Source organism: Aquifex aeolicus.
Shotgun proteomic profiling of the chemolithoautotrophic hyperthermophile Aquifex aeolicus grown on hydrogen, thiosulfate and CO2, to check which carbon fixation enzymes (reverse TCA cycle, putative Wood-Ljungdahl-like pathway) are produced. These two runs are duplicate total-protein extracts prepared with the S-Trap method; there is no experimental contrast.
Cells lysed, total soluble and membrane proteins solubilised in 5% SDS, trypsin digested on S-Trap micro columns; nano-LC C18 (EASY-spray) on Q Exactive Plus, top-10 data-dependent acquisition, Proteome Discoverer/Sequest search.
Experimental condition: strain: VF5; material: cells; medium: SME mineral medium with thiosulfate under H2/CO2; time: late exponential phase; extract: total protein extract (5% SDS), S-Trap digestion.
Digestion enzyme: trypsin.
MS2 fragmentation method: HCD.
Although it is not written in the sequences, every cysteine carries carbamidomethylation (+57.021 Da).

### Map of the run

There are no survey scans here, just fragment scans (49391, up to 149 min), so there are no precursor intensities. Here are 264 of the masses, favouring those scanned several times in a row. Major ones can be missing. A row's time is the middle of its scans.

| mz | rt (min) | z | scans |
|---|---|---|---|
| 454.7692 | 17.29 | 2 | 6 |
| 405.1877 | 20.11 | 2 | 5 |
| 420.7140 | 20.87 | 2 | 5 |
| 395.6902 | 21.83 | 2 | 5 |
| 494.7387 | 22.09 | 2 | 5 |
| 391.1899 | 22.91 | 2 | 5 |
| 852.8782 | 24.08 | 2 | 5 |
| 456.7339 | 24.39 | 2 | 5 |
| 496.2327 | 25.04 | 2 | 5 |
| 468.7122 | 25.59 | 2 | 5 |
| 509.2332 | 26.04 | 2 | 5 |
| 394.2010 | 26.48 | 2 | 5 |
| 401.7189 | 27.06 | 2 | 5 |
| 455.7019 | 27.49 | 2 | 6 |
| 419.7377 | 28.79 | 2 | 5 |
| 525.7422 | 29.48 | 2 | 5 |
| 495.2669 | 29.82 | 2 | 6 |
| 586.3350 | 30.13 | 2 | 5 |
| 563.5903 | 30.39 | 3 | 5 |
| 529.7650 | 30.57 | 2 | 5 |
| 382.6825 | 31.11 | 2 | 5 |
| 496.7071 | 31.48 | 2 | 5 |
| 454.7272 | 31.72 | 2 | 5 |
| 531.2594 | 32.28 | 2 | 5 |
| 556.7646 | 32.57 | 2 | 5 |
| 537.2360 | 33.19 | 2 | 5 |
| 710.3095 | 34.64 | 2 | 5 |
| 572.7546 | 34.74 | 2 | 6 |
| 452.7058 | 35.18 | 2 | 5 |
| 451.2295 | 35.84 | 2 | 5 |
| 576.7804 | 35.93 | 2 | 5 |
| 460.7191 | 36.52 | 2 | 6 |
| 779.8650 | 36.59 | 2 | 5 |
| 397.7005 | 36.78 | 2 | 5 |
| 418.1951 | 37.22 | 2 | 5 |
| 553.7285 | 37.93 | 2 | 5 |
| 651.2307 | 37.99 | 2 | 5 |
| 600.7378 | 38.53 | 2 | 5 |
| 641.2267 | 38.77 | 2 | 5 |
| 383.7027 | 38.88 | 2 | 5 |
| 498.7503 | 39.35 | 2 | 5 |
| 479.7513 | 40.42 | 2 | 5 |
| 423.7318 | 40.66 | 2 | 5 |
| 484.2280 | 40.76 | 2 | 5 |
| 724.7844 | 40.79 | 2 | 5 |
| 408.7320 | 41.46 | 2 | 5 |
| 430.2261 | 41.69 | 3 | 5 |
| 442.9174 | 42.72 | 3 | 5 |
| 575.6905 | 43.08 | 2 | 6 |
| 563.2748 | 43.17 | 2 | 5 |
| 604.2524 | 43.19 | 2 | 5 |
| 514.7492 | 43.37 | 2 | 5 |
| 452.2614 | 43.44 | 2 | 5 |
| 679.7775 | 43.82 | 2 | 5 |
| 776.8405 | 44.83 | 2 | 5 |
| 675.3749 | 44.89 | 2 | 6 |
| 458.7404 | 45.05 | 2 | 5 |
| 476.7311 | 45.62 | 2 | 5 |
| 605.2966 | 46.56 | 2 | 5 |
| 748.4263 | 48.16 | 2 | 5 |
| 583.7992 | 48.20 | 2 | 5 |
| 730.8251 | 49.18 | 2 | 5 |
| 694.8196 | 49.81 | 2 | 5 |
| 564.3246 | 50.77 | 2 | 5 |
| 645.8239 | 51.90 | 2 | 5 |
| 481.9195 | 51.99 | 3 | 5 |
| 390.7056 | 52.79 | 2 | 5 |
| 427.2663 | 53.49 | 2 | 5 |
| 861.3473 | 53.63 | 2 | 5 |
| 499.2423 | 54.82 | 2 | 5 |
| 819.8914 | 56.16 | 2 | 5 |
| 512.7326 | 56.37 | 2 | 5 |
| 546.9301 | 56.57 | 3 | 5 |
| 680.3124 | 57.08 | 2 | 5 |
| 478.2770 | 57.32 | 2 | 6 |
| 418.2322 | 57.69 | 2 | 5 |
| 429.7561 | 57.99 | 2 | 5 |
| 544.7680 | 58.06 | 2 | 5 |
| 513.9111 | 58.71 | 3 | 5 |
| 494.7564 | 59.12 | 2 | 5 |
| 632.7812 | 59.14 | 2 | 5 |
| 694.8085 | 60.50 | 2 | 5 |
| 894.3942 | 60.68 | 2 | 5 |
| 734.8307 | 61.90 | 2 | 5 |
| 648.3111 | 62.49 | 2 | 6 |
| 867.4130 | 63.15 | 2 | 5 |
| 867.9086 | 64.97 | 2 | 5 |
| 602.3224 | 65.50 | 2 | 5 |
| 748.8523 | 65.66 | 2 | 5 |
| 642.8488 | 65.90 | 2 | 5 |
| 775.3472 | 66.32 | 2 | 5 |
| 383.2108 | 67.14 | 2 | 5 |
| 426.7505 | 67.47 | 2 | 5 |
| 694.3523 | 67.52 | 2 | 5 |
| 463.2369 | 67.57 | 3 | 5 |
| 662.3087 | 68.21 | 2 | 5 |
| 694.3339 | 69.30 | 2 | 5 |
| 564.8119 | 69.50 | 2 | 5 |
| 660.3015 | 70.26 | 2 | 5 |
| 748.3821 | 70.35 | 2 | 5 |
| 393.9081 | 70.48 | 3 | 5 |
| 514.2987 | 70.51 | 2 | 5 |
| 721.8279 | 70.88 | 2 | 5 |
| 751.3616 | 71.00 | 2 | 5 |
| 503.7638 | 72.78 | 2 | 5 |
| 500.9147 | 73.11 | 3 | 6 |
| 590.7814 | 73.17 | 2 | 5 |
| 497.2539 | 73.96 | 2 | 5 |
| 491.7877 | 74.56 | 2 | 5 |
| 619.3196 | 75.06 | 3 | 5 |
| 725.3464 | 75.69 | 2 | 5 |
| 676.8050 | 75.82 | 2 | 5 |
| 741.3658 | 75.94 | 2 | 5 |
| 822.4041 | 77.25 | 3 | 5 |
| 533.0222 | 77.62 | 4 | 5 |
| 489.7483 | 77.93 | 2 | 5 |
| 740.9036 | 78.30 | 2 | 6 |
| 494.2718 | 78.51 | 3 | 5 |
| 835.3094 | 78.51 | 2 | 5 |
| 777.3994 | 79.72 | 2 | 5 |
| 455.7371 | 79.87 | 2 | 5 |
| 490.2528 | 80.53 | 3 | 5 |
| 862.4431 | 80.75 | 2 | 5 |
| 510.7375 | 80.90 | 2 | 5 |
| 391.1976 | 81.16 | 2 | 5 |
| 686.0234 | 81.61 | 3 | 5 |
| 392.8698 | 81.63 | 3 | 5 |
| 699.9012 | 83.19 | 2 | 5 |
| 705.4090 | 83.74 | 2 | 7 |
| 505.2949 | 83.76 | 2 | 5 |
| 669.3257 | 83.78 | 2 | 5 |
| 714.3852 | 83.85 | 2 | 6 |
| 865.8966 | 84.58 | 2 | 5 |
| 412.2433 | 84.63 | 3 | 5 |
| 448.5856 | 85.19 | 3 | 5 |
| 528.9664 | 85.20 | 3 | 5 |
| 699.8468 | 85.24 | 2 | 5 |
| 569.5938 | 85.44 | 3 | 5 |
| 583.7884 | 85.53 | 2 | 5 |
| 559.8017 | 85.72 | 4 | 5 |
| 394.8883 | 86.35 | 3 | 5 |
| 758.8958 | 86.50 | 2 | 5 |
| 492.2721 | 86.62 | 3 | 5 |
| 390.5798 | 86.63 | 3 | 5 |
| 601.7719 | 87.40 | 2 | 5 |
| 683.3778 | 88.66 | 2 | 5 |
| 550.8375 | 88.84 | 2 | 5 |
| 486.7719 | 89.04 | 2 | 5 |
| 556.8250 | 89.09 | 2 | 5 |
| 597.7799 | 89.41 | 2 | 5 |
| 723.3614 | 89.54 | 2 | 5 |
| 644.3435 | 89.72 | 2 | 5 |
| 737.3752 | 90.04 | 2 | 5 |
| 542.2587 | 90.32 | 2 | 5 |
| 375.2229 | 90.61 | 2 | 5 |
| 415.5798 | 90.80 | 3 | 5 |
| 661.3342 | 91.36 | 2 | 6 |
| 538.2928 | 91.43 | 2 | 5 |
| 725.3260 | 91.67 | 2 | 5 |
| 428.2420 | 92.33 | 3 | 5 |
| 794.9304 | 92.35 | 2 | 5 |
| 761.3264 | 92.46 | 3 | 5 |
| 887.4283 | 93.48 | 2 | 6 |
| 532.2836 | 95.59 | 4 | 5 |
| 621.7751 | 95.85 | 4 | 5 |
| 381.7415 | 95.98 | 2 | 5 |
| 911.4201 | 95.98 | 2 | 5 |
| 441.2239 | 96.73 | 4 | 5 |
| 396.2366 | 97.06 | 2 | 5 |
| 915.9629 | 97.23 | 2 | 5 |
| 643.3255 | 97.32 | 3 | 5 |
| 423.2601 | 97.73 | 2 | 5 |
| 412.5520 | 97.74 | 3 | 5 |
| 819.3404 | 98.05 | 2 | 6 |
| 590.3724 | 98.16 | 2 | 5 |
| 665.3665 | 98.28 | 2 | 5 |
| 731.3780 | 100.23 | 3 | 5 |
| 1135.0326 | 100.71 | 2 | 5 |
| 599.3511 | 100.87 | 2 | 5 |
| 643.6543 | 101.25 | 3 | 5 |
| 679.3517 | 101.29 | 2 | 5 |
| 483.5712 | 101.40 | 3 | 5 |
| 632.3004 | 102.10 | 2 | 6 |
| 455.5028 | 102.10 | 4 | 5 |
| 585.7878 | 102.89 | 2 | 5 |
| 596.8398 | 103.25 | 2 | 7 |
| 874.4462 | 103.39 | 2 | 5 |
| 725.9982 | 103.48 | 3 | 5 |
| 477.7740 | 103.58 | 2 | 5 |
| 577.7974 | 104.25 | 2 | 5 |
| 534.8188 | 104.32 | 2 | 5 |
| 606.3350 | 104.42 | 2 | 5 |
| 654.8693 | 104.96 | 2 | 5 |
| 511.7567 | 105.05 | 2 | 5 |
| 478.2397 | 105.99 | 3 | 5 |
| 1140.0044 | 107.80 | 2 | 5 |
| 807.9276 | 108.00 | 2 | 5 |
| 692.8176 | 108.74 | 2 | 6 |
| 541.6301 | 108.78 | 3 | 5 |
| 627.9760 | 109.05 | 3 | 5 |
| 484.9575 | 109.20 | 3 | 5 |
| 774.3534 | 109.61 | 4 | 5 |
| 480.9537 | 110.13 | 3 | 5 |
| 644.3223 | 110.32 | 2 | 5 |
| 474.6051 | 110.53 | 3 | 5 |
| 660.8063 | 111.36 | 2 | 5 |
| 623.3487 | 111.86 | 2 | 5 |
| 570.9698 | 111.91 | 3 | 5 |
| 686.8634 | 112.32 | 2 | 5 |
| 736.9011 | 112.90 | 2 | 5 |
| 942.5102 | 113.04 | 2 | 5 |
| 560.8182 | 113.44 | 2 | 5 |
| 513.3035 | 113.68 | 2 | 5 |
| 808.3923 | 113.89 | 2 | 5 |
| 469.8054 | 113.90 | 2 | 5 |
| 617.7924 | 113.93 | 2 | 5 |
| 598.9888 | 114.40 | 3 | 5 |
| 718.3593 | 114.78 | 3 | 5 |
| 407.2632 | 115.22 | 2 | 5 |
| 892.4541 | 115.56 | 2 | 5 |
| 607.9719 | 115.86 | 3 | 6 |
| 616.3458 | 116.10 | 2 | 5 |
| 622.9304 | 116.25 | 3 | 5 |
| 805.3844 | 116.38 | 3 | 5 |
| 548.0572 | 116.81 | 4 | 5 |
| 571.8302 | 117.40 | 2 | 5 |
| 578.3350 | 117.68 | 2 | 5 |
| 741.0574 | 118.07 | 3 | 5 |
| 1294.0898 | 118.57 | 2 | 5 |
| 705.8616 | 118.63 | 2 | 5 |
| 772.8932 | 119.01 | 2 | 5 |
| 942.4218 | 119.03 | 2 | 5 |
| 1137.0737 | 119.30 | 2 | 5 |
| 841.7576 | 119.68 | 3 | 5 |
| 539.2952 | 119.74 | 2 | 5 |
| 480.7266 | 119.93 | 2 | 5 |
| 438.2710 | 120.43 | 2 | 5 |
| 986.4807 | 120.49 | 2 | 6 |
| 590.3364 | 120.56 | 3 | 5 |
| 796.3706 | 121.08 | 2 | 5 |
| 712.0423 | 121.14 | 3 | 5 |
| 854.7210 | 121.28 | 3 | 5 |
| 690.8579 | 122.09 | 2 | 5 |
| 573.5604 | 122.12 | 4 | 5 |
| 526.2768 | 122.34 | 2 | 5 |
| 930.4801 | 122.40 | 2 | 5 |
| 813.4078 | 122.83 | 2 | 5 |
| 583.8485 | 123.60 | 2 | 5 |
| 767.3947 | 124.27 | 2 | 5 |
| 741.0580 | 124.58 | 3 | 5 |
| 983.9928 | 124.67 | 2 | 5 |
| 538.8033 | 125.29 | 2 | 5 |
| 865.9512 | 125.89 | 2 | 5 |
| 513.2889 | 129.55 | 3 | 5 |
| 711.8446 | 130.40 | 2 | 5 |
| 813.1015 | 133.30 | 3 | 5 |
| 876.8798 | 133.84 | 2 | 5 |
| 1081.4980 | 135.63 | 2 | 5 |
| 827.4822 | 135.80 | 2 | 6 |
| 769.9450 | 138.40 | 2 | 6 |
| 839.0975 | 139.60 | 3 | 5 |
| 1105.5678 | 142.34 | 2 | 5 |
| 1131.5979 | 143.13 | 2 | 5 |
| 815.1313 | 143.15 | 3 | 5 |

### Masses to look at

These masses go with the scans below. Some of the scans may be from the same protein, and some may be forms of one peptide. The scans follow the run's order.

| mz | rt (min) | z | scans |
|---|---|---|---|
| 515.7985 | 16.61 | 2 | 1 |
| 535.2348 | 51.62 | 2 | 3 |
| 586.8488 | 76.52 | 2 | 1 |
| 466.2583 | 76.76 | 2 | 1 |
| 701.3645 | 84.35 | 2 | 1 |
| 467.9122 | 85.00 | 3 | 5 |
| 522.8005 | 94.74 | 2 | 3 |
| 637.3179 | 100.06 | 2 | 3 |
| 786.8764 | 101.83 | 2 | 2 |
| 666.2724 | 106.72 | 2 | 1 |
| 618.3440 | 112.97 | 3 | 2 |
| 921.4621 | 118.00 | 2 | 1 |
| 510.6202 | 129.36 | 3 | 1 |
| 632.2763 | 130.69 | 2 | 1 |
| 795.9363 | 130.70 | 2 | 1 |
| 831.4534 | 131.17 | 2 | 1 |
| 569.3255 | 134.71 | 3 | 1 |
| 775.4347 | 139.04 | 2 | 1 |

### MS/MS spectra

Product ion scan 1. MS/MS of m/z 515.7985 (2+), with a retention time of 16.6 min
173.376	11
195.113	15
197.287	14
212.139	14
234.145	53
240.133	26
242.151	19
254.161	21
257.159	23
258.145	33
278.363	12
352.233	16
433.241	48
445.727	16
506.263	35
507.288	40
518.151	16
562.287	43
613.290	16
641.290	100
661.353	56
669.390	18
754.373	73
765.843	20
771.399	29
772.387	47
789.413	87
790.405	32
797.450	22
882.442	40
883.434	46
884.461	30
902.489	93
Leading candidate: KLQVEAQSK (near certain)
Protein: Uncharacterized protein aq_157 (aq_157, O66547)
Assignments: 234.145 = y2 | 433.241 = y4 | 562.287 = y5 | 661.353 = y6 | 789.413 = y7 | 902.489 = y8 | 669.390 = b6 | 797.450 = b7 | 771.399 = y7-H2O | 772.387 = y7-NH3 | 352.233 = b3-H2O | 507.288 = p-NH3(2+) | 242.151 = int(LQ)

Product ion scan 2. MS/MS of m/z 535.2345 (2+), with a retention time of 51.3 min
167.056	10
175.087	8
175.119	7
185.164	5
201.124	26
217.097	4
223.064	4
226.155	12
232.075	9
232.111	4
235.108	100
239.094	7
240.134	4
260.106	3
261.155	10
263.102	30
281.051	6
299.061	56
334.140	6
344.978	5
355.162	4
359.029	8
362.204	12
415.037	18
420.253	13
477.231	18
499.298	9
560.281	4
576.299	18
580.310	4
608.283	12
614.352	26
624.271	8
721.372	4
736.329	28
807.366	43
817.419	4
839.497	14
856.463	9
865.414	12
Leading candidate: DFACVDTNK (near certain)
Protein: Uncharacterized protein aq_157 (aq_157, O66547)
Assignments: 261.155 = y2 | 362.204 = y3 | 477.231 = y4 | 576.299 = y5 | 736.329 = y6 | 807.366 = y7 | 263.102 = b2 | 334.140 = b3 | 235.108 = a2 | 232.075 = int(AC) | 232.111 = int(CV-CO) | 260.106 = int(CV)

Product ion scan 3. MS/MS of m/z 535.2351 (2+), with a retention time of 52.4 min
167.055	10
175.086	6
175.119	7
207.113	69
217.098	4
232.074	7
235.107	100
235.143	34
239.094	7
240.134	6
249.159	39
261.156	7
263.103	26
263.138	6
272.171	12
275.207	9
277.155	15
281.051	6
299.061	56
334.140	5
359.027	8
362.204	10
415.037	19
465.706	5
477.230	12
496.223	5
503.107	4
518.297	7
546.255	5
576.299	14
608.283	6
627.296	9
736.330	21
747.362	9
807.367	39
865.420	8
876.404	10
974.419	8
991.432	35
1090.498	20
The same precursor as scan 2. Recurring here: scan 2's b2, b3, y2, y3, y4, y5, y6 and y7.
Leading candidate: DFACVDTNK (near certain)
Protein: Uncharacterized protein aq_157 (aq_157, O66547)
Assignments: 261.156 = y2 | 362.204 = y3 | 477.230 = y4 | 576.299 = y5 | 736.330 = y6 | 807.367 = y7 | 263.103 = b2 | 334.140 = b3 | 235.107 = a2

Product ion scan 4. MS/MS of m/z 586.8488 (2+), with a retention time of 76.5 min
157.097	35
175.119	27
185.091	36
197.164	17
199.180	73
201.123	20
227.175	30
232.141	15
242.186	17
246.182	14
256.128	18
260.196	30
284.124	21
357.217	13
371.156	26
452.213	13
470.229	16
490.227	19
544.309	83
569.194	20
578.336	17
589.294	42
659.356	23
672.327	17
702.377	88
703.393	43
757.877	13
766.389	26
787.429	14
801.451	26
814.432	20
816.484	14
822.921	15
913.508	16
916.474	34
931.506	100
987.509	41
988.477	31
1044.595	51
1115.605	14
Leading candidate: KIDITNEVLK (near certain)
Protein: Uncharacterized protein aq_157 (aq_157, O66547)
Assignments: 260.196 = y2 | 703.393 = y6 | 816.484 = y7 | 931.506 = y8 | 1044.595 = y9 | 242.186 = b2 | 357.217 = b3 | 814.432 = b7 | 913.508 = b8 | 578.336 = p-NH3(2+)

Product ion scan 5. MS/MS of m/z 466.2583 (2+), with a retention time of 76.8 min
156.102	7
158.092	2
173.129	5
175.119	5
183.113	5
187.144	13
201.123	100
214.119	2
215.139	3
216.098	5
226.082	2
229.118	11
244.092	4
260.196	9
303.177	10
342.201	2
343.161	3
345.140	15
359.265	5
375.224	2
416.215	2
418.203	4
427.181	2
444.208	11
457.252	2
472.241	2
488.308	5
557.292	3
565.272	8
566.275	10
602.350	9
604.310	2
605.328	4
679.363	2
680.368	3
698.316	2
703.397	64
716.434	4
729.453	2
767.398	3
Leading candidate: DITNEVLK (near certain)
Protein: Uncharacterized protein aq_157 (aq_157, O66547)
Assignments: 260.196 = y2 | 359.265 = y3 | 488.308 = y4 | 602.350 = y5 | 703.397 = y6 | 229.118 = b2 | 444.208 = b4 | 427.181 = b4-NH3 | 767.398 = b7-H2O | 201.123 = a2 | 416.215 = a4 | 457.252 = p-H2O(2+) | 187.144 = int(IT-CO) | 215.139 = int(IT) | 216.098 = int(TN) | 226.082 = int(NE-H2O) | 244.092 = int(NE) | 342.201 = int(EVL) | 343.161 = int(NEV) | 345.140 = int(TNE)

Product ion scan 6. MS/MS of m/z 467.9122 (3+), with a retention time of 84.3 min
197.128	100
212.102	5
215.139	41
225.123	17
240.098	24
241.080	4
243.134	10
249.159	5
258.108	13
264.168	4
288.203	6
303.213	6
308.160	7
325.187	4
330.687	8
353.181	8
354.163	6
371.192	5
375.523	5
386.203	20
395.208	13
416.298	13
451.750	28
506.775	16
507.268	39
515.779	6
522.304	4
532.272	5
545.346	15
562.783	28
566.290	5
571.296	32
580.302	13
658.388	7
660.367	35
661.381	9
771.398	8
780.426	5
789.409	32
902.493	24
Leading candidate: EIEQLEDELRK (near certain)
Protein: Uncharacterized protein aq_157 (aq_157, O66547)
Assignments: 303.213 = y2 | 416.298 = y3 | 545.346 = y4 | 660.367 = y5 | 330.687 = y5(2+) | 789.409 = y6 | 395.208 = y6(2+) | 902.493 = y7 | 451.750 = y7(2+) | 515.779 = y8(2+) | 580.302 = y9(2+) | 243.134 = b2 | 264.168 = y4-H2O(2+) | 771.398 = y6-H2O | 386.203 = y6-H2O(2+) | 506.775 = y8-H2O(2+) | 507.268 = y8-NH3(2+) | 571.296 = y9-H2O(2+) | 225.123 = b2-H2O | 354.163 = b3-H2O | 215.139 = a2 | 240.098 = int(EQ-H2O) | 258.108 = int(EQ) | 353.181 = int(IEQ-H2O) | 371.192 = int(IEQ)

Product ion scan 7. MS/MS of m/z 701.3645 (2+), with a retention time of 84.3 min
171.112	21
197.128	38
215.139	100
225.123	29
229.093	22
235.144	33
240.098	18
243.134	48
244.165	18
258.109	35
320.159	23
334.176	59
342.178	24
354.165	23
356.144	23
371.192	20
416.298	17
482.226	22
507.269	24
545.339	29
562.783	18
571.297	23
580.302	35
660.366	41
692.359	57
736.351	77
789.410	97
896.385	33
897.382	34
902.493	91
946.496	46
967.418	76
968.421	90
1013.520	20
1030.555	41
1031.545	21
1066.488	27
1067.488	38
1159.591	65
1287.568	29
Same neutral mass as scan 6, in a different charge state and at about the same time. Shared peaks include that scan's b2, y3, y4, y5, y6, y7 and y9(2+).
Leading candidate: EIEQLEDELRK (near certain)
Protein: Uncharacterized protein aq_157 (aq_157, O66547)
Assignments: 416.298 = y3 | 545.339 = y4 | 660.366 = y5 | 789.410 = y6 | 902.493 = y7 | 1030.555 = y8 | 1159.591 = y9 | 580.302 = y9(2+) | 243.134 = b2 | 1013.520 = y8-NH3 | 507.269 = y8-NH3(2+) | 571.297 = y9-H2O(2+) | 225.123 = b2-H2O | 354.165 = b3-H2O | 482.226 = b4-H2O | 968.421 = b8-H2O | 215.139 = a2 | 692.359 = p-H2O(2+) | 240.098 = int(EQ-H2O) | 258.109 = int(EQ) | 371.192 = int(IEQ)
Another precursor seems to contribute: IGYVACPEEYAK [z=2] - 171.112 = b2 | 334.176 = b3 | 736.351 = y6 | 896.385 = y7 | 967.418 = y8 | 1066.488 = y9

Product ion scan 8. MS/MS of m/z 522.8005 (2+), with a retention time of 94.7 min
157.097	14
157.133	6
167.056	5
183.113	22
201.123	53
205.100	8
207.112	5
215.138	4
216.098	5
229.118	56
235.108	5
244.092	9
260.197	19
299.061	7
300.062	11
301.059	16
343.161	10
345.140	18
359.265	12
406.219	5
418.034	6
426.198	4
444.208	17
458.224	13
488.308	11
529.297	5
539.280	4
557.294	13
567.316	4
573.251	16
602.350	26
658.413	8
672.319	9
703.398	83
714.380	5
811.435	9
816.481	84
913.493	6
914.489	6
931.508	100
Against scan 5, the neutral mass is about 113.08 Da heavier. The peaks in common include scan 5's y2, y3, y4, y5 and y6. Shifted by that mass: scan 5's b4 to 557.294 (b5 here).
Leading candidate: IDITNEVLK (near certain)
Protein: Uncharacterized protein aq_157 (aq_157, O66547)
Assignments: 260.197 = y2 | 359.265 = y3 | 488.308 = y4 | 602.350 = y5 | 703.398 = y6 | 816.481 = y7 | 931.508 = y8 | 229.118 = b2 | 557.294 = b5 | 913.493 = y8-H2O | 914.489 = y8-NH3 | 539.280 = b5-H2O | 201.123 = a2 | 529.297 = a5 | 215.138 = int(IT) | 216.098 = int(TN) | 244.092 = int(NE) | 343.161 = int(NEV) | 345.140 = int(TNE) | 444.208 = int(DITN) | 458.224 = int(ITNE)

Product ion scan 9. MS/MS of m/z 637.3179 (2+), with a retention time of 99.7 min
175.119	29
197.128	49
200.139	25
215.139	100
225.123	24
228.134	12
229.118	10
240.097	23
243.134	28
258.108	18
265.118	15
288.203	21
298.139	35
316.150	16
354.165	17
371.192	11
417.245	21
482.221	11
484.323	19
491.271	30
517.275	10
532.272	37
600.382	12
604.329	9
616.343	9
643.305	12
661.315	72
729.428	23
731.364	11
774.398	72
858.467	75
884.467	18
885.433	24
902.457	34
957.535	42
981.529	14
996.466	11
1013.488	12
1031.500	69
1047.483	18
Against scan 7, this peptide measures about 128.09 Da lighter. Recurring here: that scan's b2. Shifted by that mass: scan 7's y3 to 288.203 (y2 here), y4 to 417.245 (y3 here), y5 to 532.272 (y4 here), y6 to 661.315 (y5 here), y7 to 774.398 (y6 here).
Leading candidate: EIEQLEDELR (near certain)
Protein: Uncharacterized protein aq_157 (aq_157, O66547)
Assignments: 175.119 = y1 | 288.203 = y2 | 417.245 = y3 | 532.272 = y4 | 661.315 = y5 | 774.398 = y6 | 902.457 = y7 | 1031.500 = y8 | 243.134 = b2 | 643.305 = y5-H2O | 885.433 = y7-NH3 | 1013.488 = y8-H2O | 225.123 = b2-H2O | 354.165 = b3-H2O | 482.221 = b4-H2O | 215.139 = a2 | 240.097 = int(EQ-H2O) | 258.108 = int(EQ) | 371.192 = int(IEQ)
Another precursor seems to contribute: DSLVEENVIVR [z=2] - 316.150 = b3 | 600.382 = y5 | 729.428 = y6 | 858.467 = y7 | 957.535 = y8

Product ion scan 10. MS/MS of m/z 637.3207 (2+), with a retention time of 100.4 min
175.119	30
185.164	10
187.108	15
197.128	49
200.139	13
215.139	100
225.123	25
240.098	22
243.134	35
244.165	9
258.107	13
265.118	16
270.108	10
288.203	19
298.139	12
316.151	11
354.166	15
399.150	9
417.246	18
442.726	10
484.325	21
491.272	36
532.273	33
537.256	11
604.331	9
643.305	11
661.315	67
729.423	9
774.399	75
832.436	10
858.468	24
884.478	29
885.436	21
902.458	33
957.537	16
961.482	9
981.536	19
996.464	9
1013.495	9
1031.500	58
The same precursor as scan 9. The peaks in common include scan 9's y1, y2, y3, y4, y5, y6, y7 and y8.
Leading candidate: EIEQLEDELR (very likely)
Protein: Uncharacterized protein aq_157 (aq_157, O66547)
Assignments: 175.119 = y1 | 288.203 = y2 | 417.246 = y3 | 532.273 = y4 | 661.315 = y5 | 774.399 = y6 | 902.458 = y7 | 1031.500 = y8 | 243.134 = b2 | 643.305 = y5-H2O | 885.436 = y7-NH3 | 442.726 = y7-H2O(2+) | 1013.495 = y8-H2O | 225.123 = b2-H2O | 354.166 = b3-H2O | 215.139 = a2 | 240.098 = int(EQ-H2O) | 258.107 = int(EQ)

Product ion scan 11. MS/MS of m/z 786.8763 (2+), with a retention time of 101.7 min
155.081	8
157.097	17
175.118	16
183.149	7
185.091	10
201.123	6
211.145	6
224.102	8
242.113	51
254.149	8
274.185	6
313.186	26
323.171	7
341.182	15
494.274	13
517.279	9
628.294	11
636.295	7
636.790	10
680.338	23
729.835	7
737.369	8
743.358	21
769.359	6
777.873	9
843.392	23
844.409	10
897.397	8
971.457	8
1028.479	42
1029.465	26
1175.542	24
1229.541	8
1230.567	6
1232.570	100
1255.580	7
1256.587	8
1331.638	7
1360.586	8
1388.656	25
Leading candidate: SPGVGFGQYGEGYVR (near certain)
Protein: Aminotransferase (aspC2, O67864)
Assignments: 175.118 = y1 | 274.185 = y2 | 494.274 = y4 | 680.338 = y6 | 843.392 = y7 | 971.457 = y8 | 1028.479 = y9 | 1175.542 = y10 | 1232.570 = y11 | 1331.638 = y12 | 1388.656 = y13 | 743.358 = y14(2+) | 185.091 = b2 | 242.113 = b3 | 341.182 = b4 | 224.102 = b3-H2O | 323.171 = b4-H2O | 157.097 = a2 | 313.186 = a4 | 777.873 = p-H2O(2+) | 155.081 = int(PG) | 254.149 = int(PGV)

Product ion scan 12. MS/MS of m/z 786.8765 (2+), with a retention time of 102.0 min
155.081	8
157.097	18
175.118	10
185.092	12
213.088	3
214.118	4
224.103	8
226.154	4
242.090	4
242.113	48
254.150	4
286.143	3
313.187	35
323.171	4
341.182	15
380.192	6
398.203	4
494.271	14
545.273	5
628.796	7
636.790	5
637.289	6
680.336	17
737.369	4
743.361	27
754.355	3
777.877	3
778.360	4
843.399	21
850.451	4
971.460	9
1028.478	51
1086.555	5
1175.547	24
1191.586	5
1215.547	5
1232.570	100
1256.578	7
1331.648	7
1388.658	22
Same precursor as scan 11 and at about the same time. Shared peaks include scan 11's y7, y8, y9, y10, y11, y12, y13 and y14(2+).
Leading candidate: SPGVGFGQYGEGYVR (near certain)
Protein: Aminotransferase (aspC2, O67864)
Assignments: 175.118 = y1 | 494.271 = y4 | 680.336 = y6 | 843.399 = y7 | 971.460 = y8 | 1028.478 = y9 | 1175.547 = y10 | 1232.570 = y11 | 1331.648 = y12 | 1388.658 = y13 | 743.361 = y14(2+) | 185.092 = b2 | 242.113 = b3 | 341.182 = b4 | 398.203 = b5 | 545.273 = b6 | 1215.547 = y11-NH3 | 224.103 = b3-H2O | 323.171 = b4-H2O | 380.192 = b5-H2O | 157.097 = a2 | 214.118 = a3 | 313.187 = a4 | 777.877 = p-H2O(2+) | 778.360 = p-NH3(2+) | 155.081 = int(PG) | 254.150 = int(PGV)

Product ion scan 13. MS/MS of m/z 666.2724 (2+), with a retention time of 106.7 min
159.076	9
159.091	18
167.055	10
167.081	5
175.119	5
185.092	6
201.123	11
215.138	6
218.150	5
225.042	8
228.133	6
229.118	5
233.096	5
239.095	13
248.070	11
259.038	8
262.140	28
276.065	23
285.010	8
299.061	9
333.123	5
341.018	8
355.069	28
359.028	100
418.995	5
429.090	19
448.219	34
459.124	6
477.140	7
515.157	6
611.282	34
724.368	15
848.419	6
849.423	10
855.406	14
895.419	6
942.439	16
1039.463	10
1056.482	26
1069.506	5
Leading candidate: DCNSMLYWDK (near certain)
Protein: Uncharacterized protein aq_157 (aq_157, O66547)
Assignments: 262.140 = y2 | 448.219 = y3 | 611.282 = y4 | 724.368 = y5 | 855.406 = y6 | 942.439 = y7 | 1056.482 = y8 | 276.065 = b2 | 477.140 = b4 | 1039.463 = y8-NH3 | 248.070 = a2 | 333.123 = int(NSM) | 159.091 = imm. W

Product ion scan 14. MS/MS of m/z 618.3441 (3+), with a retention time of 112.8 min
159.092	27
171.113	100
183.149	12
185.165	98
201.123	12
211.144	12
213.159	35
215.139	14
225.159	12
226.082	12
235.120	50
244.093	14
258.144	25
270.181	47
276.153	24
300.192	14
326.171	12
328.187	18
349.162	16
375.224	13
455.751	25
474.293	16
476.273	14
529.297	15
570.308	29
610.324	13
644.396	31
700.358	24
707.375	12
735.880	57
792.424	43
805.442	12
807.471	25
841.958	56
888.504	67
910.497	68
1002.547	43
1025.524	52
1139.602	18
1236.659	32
Leading candidate: AVVISFPHNPTTITVEK (near certain)
Protein: Aminotransferase (aspC2, O67864)
Assignments: 276.153 = y2 | 375.224 = y3 | 476.273 = y4 | 888.504 = y8 | 1002.547 = y9 | 1139.602 = y10 | 570.308 = y10(2+) | 1236.659 = y11 | 735.880 = y13(2+) | 792.424 = y14(2+) | 841.958 = y15(2+) | 171.113 = b2 | 270.181 = b3 | 258.144 = y2-H2O | 610.324 = y11-NH3(2+) | 201.123 = int(IS) | 215.139 = int(TI) | 235.120 = int(PH) | 300.192 = int(VIS) | 349.162 = int(PHN)
Another precursor seems to contribute: VIDPLGNPLDGK [z=2] - 213.159 = b2 | 328.187 = b3 | 529.297 = y5 | 700.358 = y7 | 910.497 = y9 | 1025.524 = y10

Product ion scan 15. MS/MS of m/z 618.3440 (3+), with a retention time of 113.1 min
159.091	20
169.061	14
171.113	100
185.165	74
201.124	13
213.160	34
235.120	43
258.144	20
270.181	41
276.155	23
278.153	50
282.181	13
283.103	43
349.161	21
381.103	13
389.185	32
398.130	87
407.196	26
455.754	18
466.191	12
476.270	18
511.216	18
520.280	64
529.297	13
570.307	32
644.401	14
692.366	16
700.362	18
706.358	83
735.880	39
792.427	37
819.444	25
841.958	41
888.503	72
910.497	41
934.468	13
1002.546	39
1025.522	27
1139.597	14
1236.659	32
Same precursor as scan 14 and at about the same time. The peaks in common include scan 14's y8, y9, y10, y10(2+), y11, y13(2+), y14(2+) and y15(2+).
Leading candidate: AVVISFPHNPTTITVEK (near certain)
Protein: Aminotransferase (aspC2, O67864)
Assignments: 276.155 = y2 | 476.270 = y4 | 888.503 = y8 | 1002.546 = y9 | 1139.597 = y10 | 570.307 = y10(2+) | 1236.659 = y11 | 692.366 = y12(2+) | 735.880 = y13(2+) | 792.427 = y14(2+) | 841.958 = y15(2+) | 171.113 = b2 | 270.181 = b3 | 258.144 = y2-H2O | 349.161 = int(PHN)
Another precursor seems to contribute: EGNDLWLEMK [z=2] - 278.153 = y2 | 407.196 = y3 | 520.280 = y4 | 706.358 = y5 | 819.444 = y6 | 934.468 = y7

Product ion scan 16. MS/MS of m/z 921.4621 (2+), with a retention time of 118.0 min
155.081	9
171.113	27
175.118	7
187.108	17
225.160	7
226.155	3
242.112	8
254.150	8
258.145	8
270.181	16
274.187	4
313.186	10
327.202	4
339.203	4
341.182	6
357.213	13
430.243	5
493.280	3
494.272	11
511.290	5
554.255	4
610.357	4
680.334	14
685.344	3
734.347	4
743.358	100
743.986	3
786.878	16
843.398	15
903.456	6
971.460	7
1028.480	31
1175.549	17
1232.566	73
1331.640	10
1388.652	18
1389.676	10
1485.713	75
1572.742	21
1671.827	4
Relative to scan 12, the neutral mass is about 269.17 Da heavier. Shared peaks include scan 12's y7, y8, y9, y10, y11, y12, y13 and y14(2+). Moved by the same mass: that scan's b3 to 511.290 (b6 here), b4 to 610.357 (b7 here).
Leading candidate: VAVSPGVGFGQYGEGYVR (near certain)
Protein: Aminotransferase (aspC2, O67864)
Assignments: 175.118 = y1 | 274.187 = y2 | 494.272 = y4 | 680.334 = y6 | 843.398 = y7 | 971.460 = y8 | 1028.480 = y9 | 1175.549 = y10 | 1232.566 = y11 | 1331.640 = y12 | 1388.652 = y13 | 1485.713 = y14 | 743.358 = y14(2+) | 1572.742 = y15 | 786.878 = y15(2+) | 1671.827 = y16 | 171.113 = b2 | 270.181 = b3 | 357.213 = b4 | 511.290 = b6 | 610.357 = b7 | 734.347 = y14-H2O(2+) | 339.203 = b4-H2O | 493.280 = b6-H2O | 155.081 = int(PG) | 187.108 = int(VS) | 242.112 = int(SPG) | 254.150 = int(PGV) | 258.145 = int(AVS) | 341.182 = int(VSPG)

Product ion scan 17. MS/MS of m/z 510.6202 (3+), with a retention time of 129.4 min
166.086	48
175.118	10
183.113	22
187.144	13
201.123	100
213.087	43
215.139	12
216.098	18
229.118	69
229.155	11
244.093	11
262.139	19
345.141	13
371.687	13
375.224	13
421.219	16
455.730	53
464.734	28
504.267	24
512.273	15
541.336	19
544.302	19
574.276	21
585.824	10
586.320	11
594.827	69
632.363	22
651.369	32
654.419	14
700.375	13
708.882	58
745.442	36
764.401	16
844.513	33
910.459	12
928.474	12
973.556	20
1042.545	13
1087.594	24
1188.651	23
Compared with scan 8, this peptide measures about 485.25 Da heavier. Shared peaks include that scan's b2. Moved by the same mass: scan 8's y2 to 745.442 (y6 here), y3 to 844.513 (y7 here), y4 to 973.556 (y8 here), y5 to 1087.594 (y9 here), y6 to 1188.651 (y10 here).
Leading candidate: IDITNEVLKELDK (near certain)
Protein: Uncharacterized protein aq_157 (aq_157, O66547)
Assignments: 262.139 = y2 | 375.224 = y3 | 504.267 = y4 | 632.363 = y5 | 745.442 = y6 | 844.513 = y7 | 973.556 = y8 | 1087.594 = y9 | 544.302 = y9(2+) | 1188.651 = y10 | 594.827 = y10(2+) | 651.369 = y11(2+) | 708.882 = y12(2+) | 229.118 = b2 | 585.824 = y10-H2O(2+) | 586.320 = y10-NH3(2+) | 700.375 = y12-NH3(2+) | 201.123 = a2 | 187.144 = int(IT-CO) | 215.139 = int(IT) | 216.098 = int(TN) | 244.093 = int(NE) | 345.141 = int(TNE)

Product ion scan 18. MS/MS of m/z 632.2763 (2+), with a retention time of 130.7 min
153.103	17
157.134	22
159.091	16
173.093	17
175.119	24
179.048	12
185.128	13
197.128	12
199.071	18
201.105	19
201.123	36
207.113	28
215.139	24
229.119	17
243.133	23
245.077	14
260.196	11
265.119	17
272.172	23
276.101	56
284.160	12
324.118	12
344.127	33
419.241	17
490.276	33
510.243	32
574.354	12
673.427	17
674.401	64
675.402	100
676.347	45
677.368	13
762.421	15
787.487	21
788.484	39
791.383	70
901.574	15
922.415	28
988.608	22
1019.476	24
Leading candidate: EDPMDWAFPR (near certain)
Protein: Aminotransferase (aspC2, O67864)
Assignments: 175.119 = y1 | 272.172 = y2 | 419.241 = y3 | 490.276 = y4 | 791.383 = y6 | 922.415 = y7 | 1019.476 = y8 | 510.243 = y8(2+) | 245.077 = b2 | 324.118 = b3-H2O | 344.127 = int(DPM) | 159.091 = imm. W

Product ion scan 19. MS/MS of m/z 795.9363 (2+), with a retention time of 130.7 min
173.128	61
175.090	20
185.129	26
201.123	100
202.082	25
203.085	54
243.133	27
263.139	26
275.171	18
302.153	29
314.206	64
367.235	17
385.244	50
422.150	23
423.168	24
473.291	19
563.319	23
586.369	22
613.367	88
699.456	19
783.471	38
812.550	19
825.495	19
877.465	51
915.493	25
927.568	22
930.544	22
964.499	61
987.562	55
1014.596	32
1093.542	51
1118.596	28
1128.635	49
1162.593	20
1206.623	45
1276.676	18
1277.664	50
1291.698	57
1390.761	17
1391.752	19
Leading candidate: SIIALESPYEIVEK (very likely)
Protein: Aminotransferase (aspC2, O67864)
Assignments: 877.465 = y7 | 964.499 = y8 | 1093.542 = y9 | 1206.623 = y10 | 1277.664 = y11 | 201.123 = b2 | 314.206 = b3 | 385.244 = b4 | 367.235 = b4-H2O | 173.128 = a2

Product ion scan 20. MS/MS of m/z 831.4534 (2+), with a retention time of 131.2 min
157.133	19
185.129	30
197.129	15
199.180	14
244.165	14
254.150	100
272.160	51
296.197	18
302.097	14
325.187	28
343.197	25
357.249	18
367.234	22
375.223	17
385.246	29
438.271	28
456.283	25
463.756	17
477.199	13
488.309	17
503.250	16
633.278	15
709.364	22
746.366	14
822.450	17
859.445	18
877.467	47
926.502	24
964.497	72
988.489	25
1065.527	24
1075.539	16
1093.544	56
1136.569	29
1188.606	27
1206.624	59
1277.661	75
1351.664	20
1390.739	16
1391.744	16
Against scan 19, this peptide measures about 71.03 Da heavier. Recurring here: that scan's y7, y8, y9, y10 and y11. Shifted by that mass: that scan's b2 to 272.160 (b3 here), b3 to 385.246 (b4 here), b4 to 456.283 (b5 here).
Leading candidate: ASIIALESPYEIVEK (near certain)
Protein: Aminotransferase (aspC2, O67864)
Assignments: 375.223 = y3 | 488.309 = y4 | 877.467 = y7 | 964.497 = y8 | 1093.544 = y9 | 1206.624 = y10 | 1277.661 = y11 | 1390.739 = y12 | 272.160 = b3 | 385.246 = b4 | 456.283 = b5 | 1075.539 = y9-H2O | 1188.606 = y10-H2O | 254.150 = b3-H2O | 367.234 = b4-H2O | 438.271 = b5-H2O | 244.165 = a3 | 357.249 = a4 | 822.450 = p-H2O(2+) | 157.133 = int(IA-CO) | 185.129 = int(IA) | 477.199 = int(ESPY) | 503.250 = int(PYEI) | 1391.744 = y12 iso1

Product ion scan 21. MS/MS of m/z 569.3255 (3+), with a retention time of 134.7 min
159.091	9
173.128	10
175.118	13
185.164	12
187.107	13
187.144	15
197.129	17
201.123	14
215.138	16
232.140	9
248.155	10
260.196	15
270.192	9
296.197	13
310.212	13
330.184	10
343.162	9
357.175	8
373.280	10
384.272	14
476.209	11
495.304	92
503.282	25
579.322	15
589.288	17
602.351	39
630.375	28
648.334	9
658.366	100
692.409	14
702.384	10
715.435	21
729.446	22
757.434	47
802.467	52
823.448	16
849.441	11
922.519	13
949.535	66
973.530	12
Leading candidate: RLPQYVFSLVNELK (near certain)
Protein: Aminotransferase (aspC2, O67864)
Assignments: 260.196 = y2 | 503.282 = y4 | 602.351 = y5 | 715.435 = y6 | 802.467 = y7 | 949.535 = y8 | 270.192 = b2 | 495.304 = b4 | 248.155 = b4(2+) | 658.366 = b5 | 757.434 = b6 | 175.118 = b3-H2O(2+) | 973.530 = b8-H2O | 630.375 = a5 | 173.128 = int(SL-CO) | 201.123 = int(SL) | 343.162 = int(VNE) | 357.175 = int(NEL)

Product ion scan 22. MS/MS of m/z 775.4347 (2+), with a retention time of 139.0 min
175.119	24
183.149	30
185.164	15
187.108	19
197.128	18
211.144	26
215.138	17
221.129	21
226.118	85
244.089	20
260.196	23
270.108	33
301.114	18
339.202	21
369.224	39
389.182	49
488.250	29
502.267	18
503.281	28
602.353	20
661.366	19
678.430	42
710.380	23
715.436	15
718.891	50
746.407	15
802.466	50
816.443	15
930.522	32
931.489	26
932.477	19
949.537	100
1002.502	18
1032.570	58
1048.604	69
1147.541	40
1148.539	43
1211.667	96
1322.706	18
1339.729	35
Against scan 21, this peptide measures about 156.10 Da lighter. The peaks in common include scan 21's y2, y4, y5, y6, y7 and y8. Moved by the same mass: that scan's b4 to 339.202 (b3 here), b5 to 502.267 (b4 here).
Leading candidate: LPQYVFSLVNELK (near certain)
Protein: Aminotransferase (aspC2, O67864)
Assignments: 260.196 = y2 | 503.281 = y4 | 602.353 = y5 | 715.436 = y6 | 802.466 = y7 | 949.537 = y8 | 1048.604 = y9 | 1211.667 = y10 | 1339.729 = y11 | 718.891 = y12(2+) | 211.144 = b2 | 339.202 = b3 | 502.267 = b4 | 1322.706 = y11-NH3 | 661.366 = y11-H2O(2+) | 710.380 = y12-NH3(2+) | 931.489 = b8-NH3 | 183.149 = a2 | 226.118 = int(PQ) | 389.182 = int(PQY) | 488.250 = int(PQYV)

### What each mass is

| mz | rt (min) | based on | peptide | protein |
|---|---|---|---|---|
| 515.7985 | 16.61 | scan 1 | KLQVEAQSK | aq_157 |
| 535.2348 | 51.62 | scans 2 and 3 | DFACVDTNK | aq_157 |
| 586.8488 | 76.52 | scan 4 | KIDITNEVLK | aq_157 |
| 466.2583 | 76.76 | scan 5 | DITNEVLK | aq_157 |
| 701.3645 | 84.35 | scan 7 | EIEQLEDELRK | aq_157 |
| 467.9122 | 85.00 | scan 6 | EIEQLEDELRK | aq_157 |
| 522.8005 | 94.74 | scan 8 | IDITNEVLK | aq_157 |
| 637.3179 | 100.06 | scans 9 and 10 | EIEQLEDELR | aq_157 |
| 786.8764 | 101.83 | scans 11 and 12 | SPGVGFGQYGEGYVR | aspC2 |
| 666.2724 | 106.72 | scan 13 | DCNSMLYWDK | aq_157 |
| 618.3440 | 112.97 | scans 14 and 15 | AVVISFPHNPTTITVEK | aspC2 |
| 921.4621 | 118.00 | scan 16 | VAVSPGVGFGQYGEGYVR | aspC2 |
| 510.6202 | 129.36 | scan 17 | IDITNEVLKELDK | aq_157 |
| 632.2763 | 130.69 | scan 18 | EDPMDWAFPR | aspC2 |
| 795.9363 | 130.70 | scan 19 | SIIALESPYEIVEK | aspC2 |
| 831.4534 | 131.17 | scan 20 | ASIIALESPYEIVEK | aspC2 |
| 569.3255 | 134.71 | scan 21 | RLPQYVFSLVNELK | aspC2 |
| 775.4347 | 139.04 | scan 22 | LPQYVFSLVNELK | aspC2 |

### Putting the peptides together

- Scans 1, 2, 3, 4, 5, 6, 7, 8, 9, 10, 13 and 17: 9 peptides of Uncharacterized protein aq_157 (aq_157, O66547). These scans cover residues 23-31, 87-105 and 139-162 of its 162 residues.
- Scans 11, 12, 14, 15, 16, 18, 19, 20, 21 and 22: 8 peptides of Aminotransferase (aspC2, O67864). These scans cover residues 3-12, 15-28, 180-196, 290-304 and 361-378 of its 414 residues.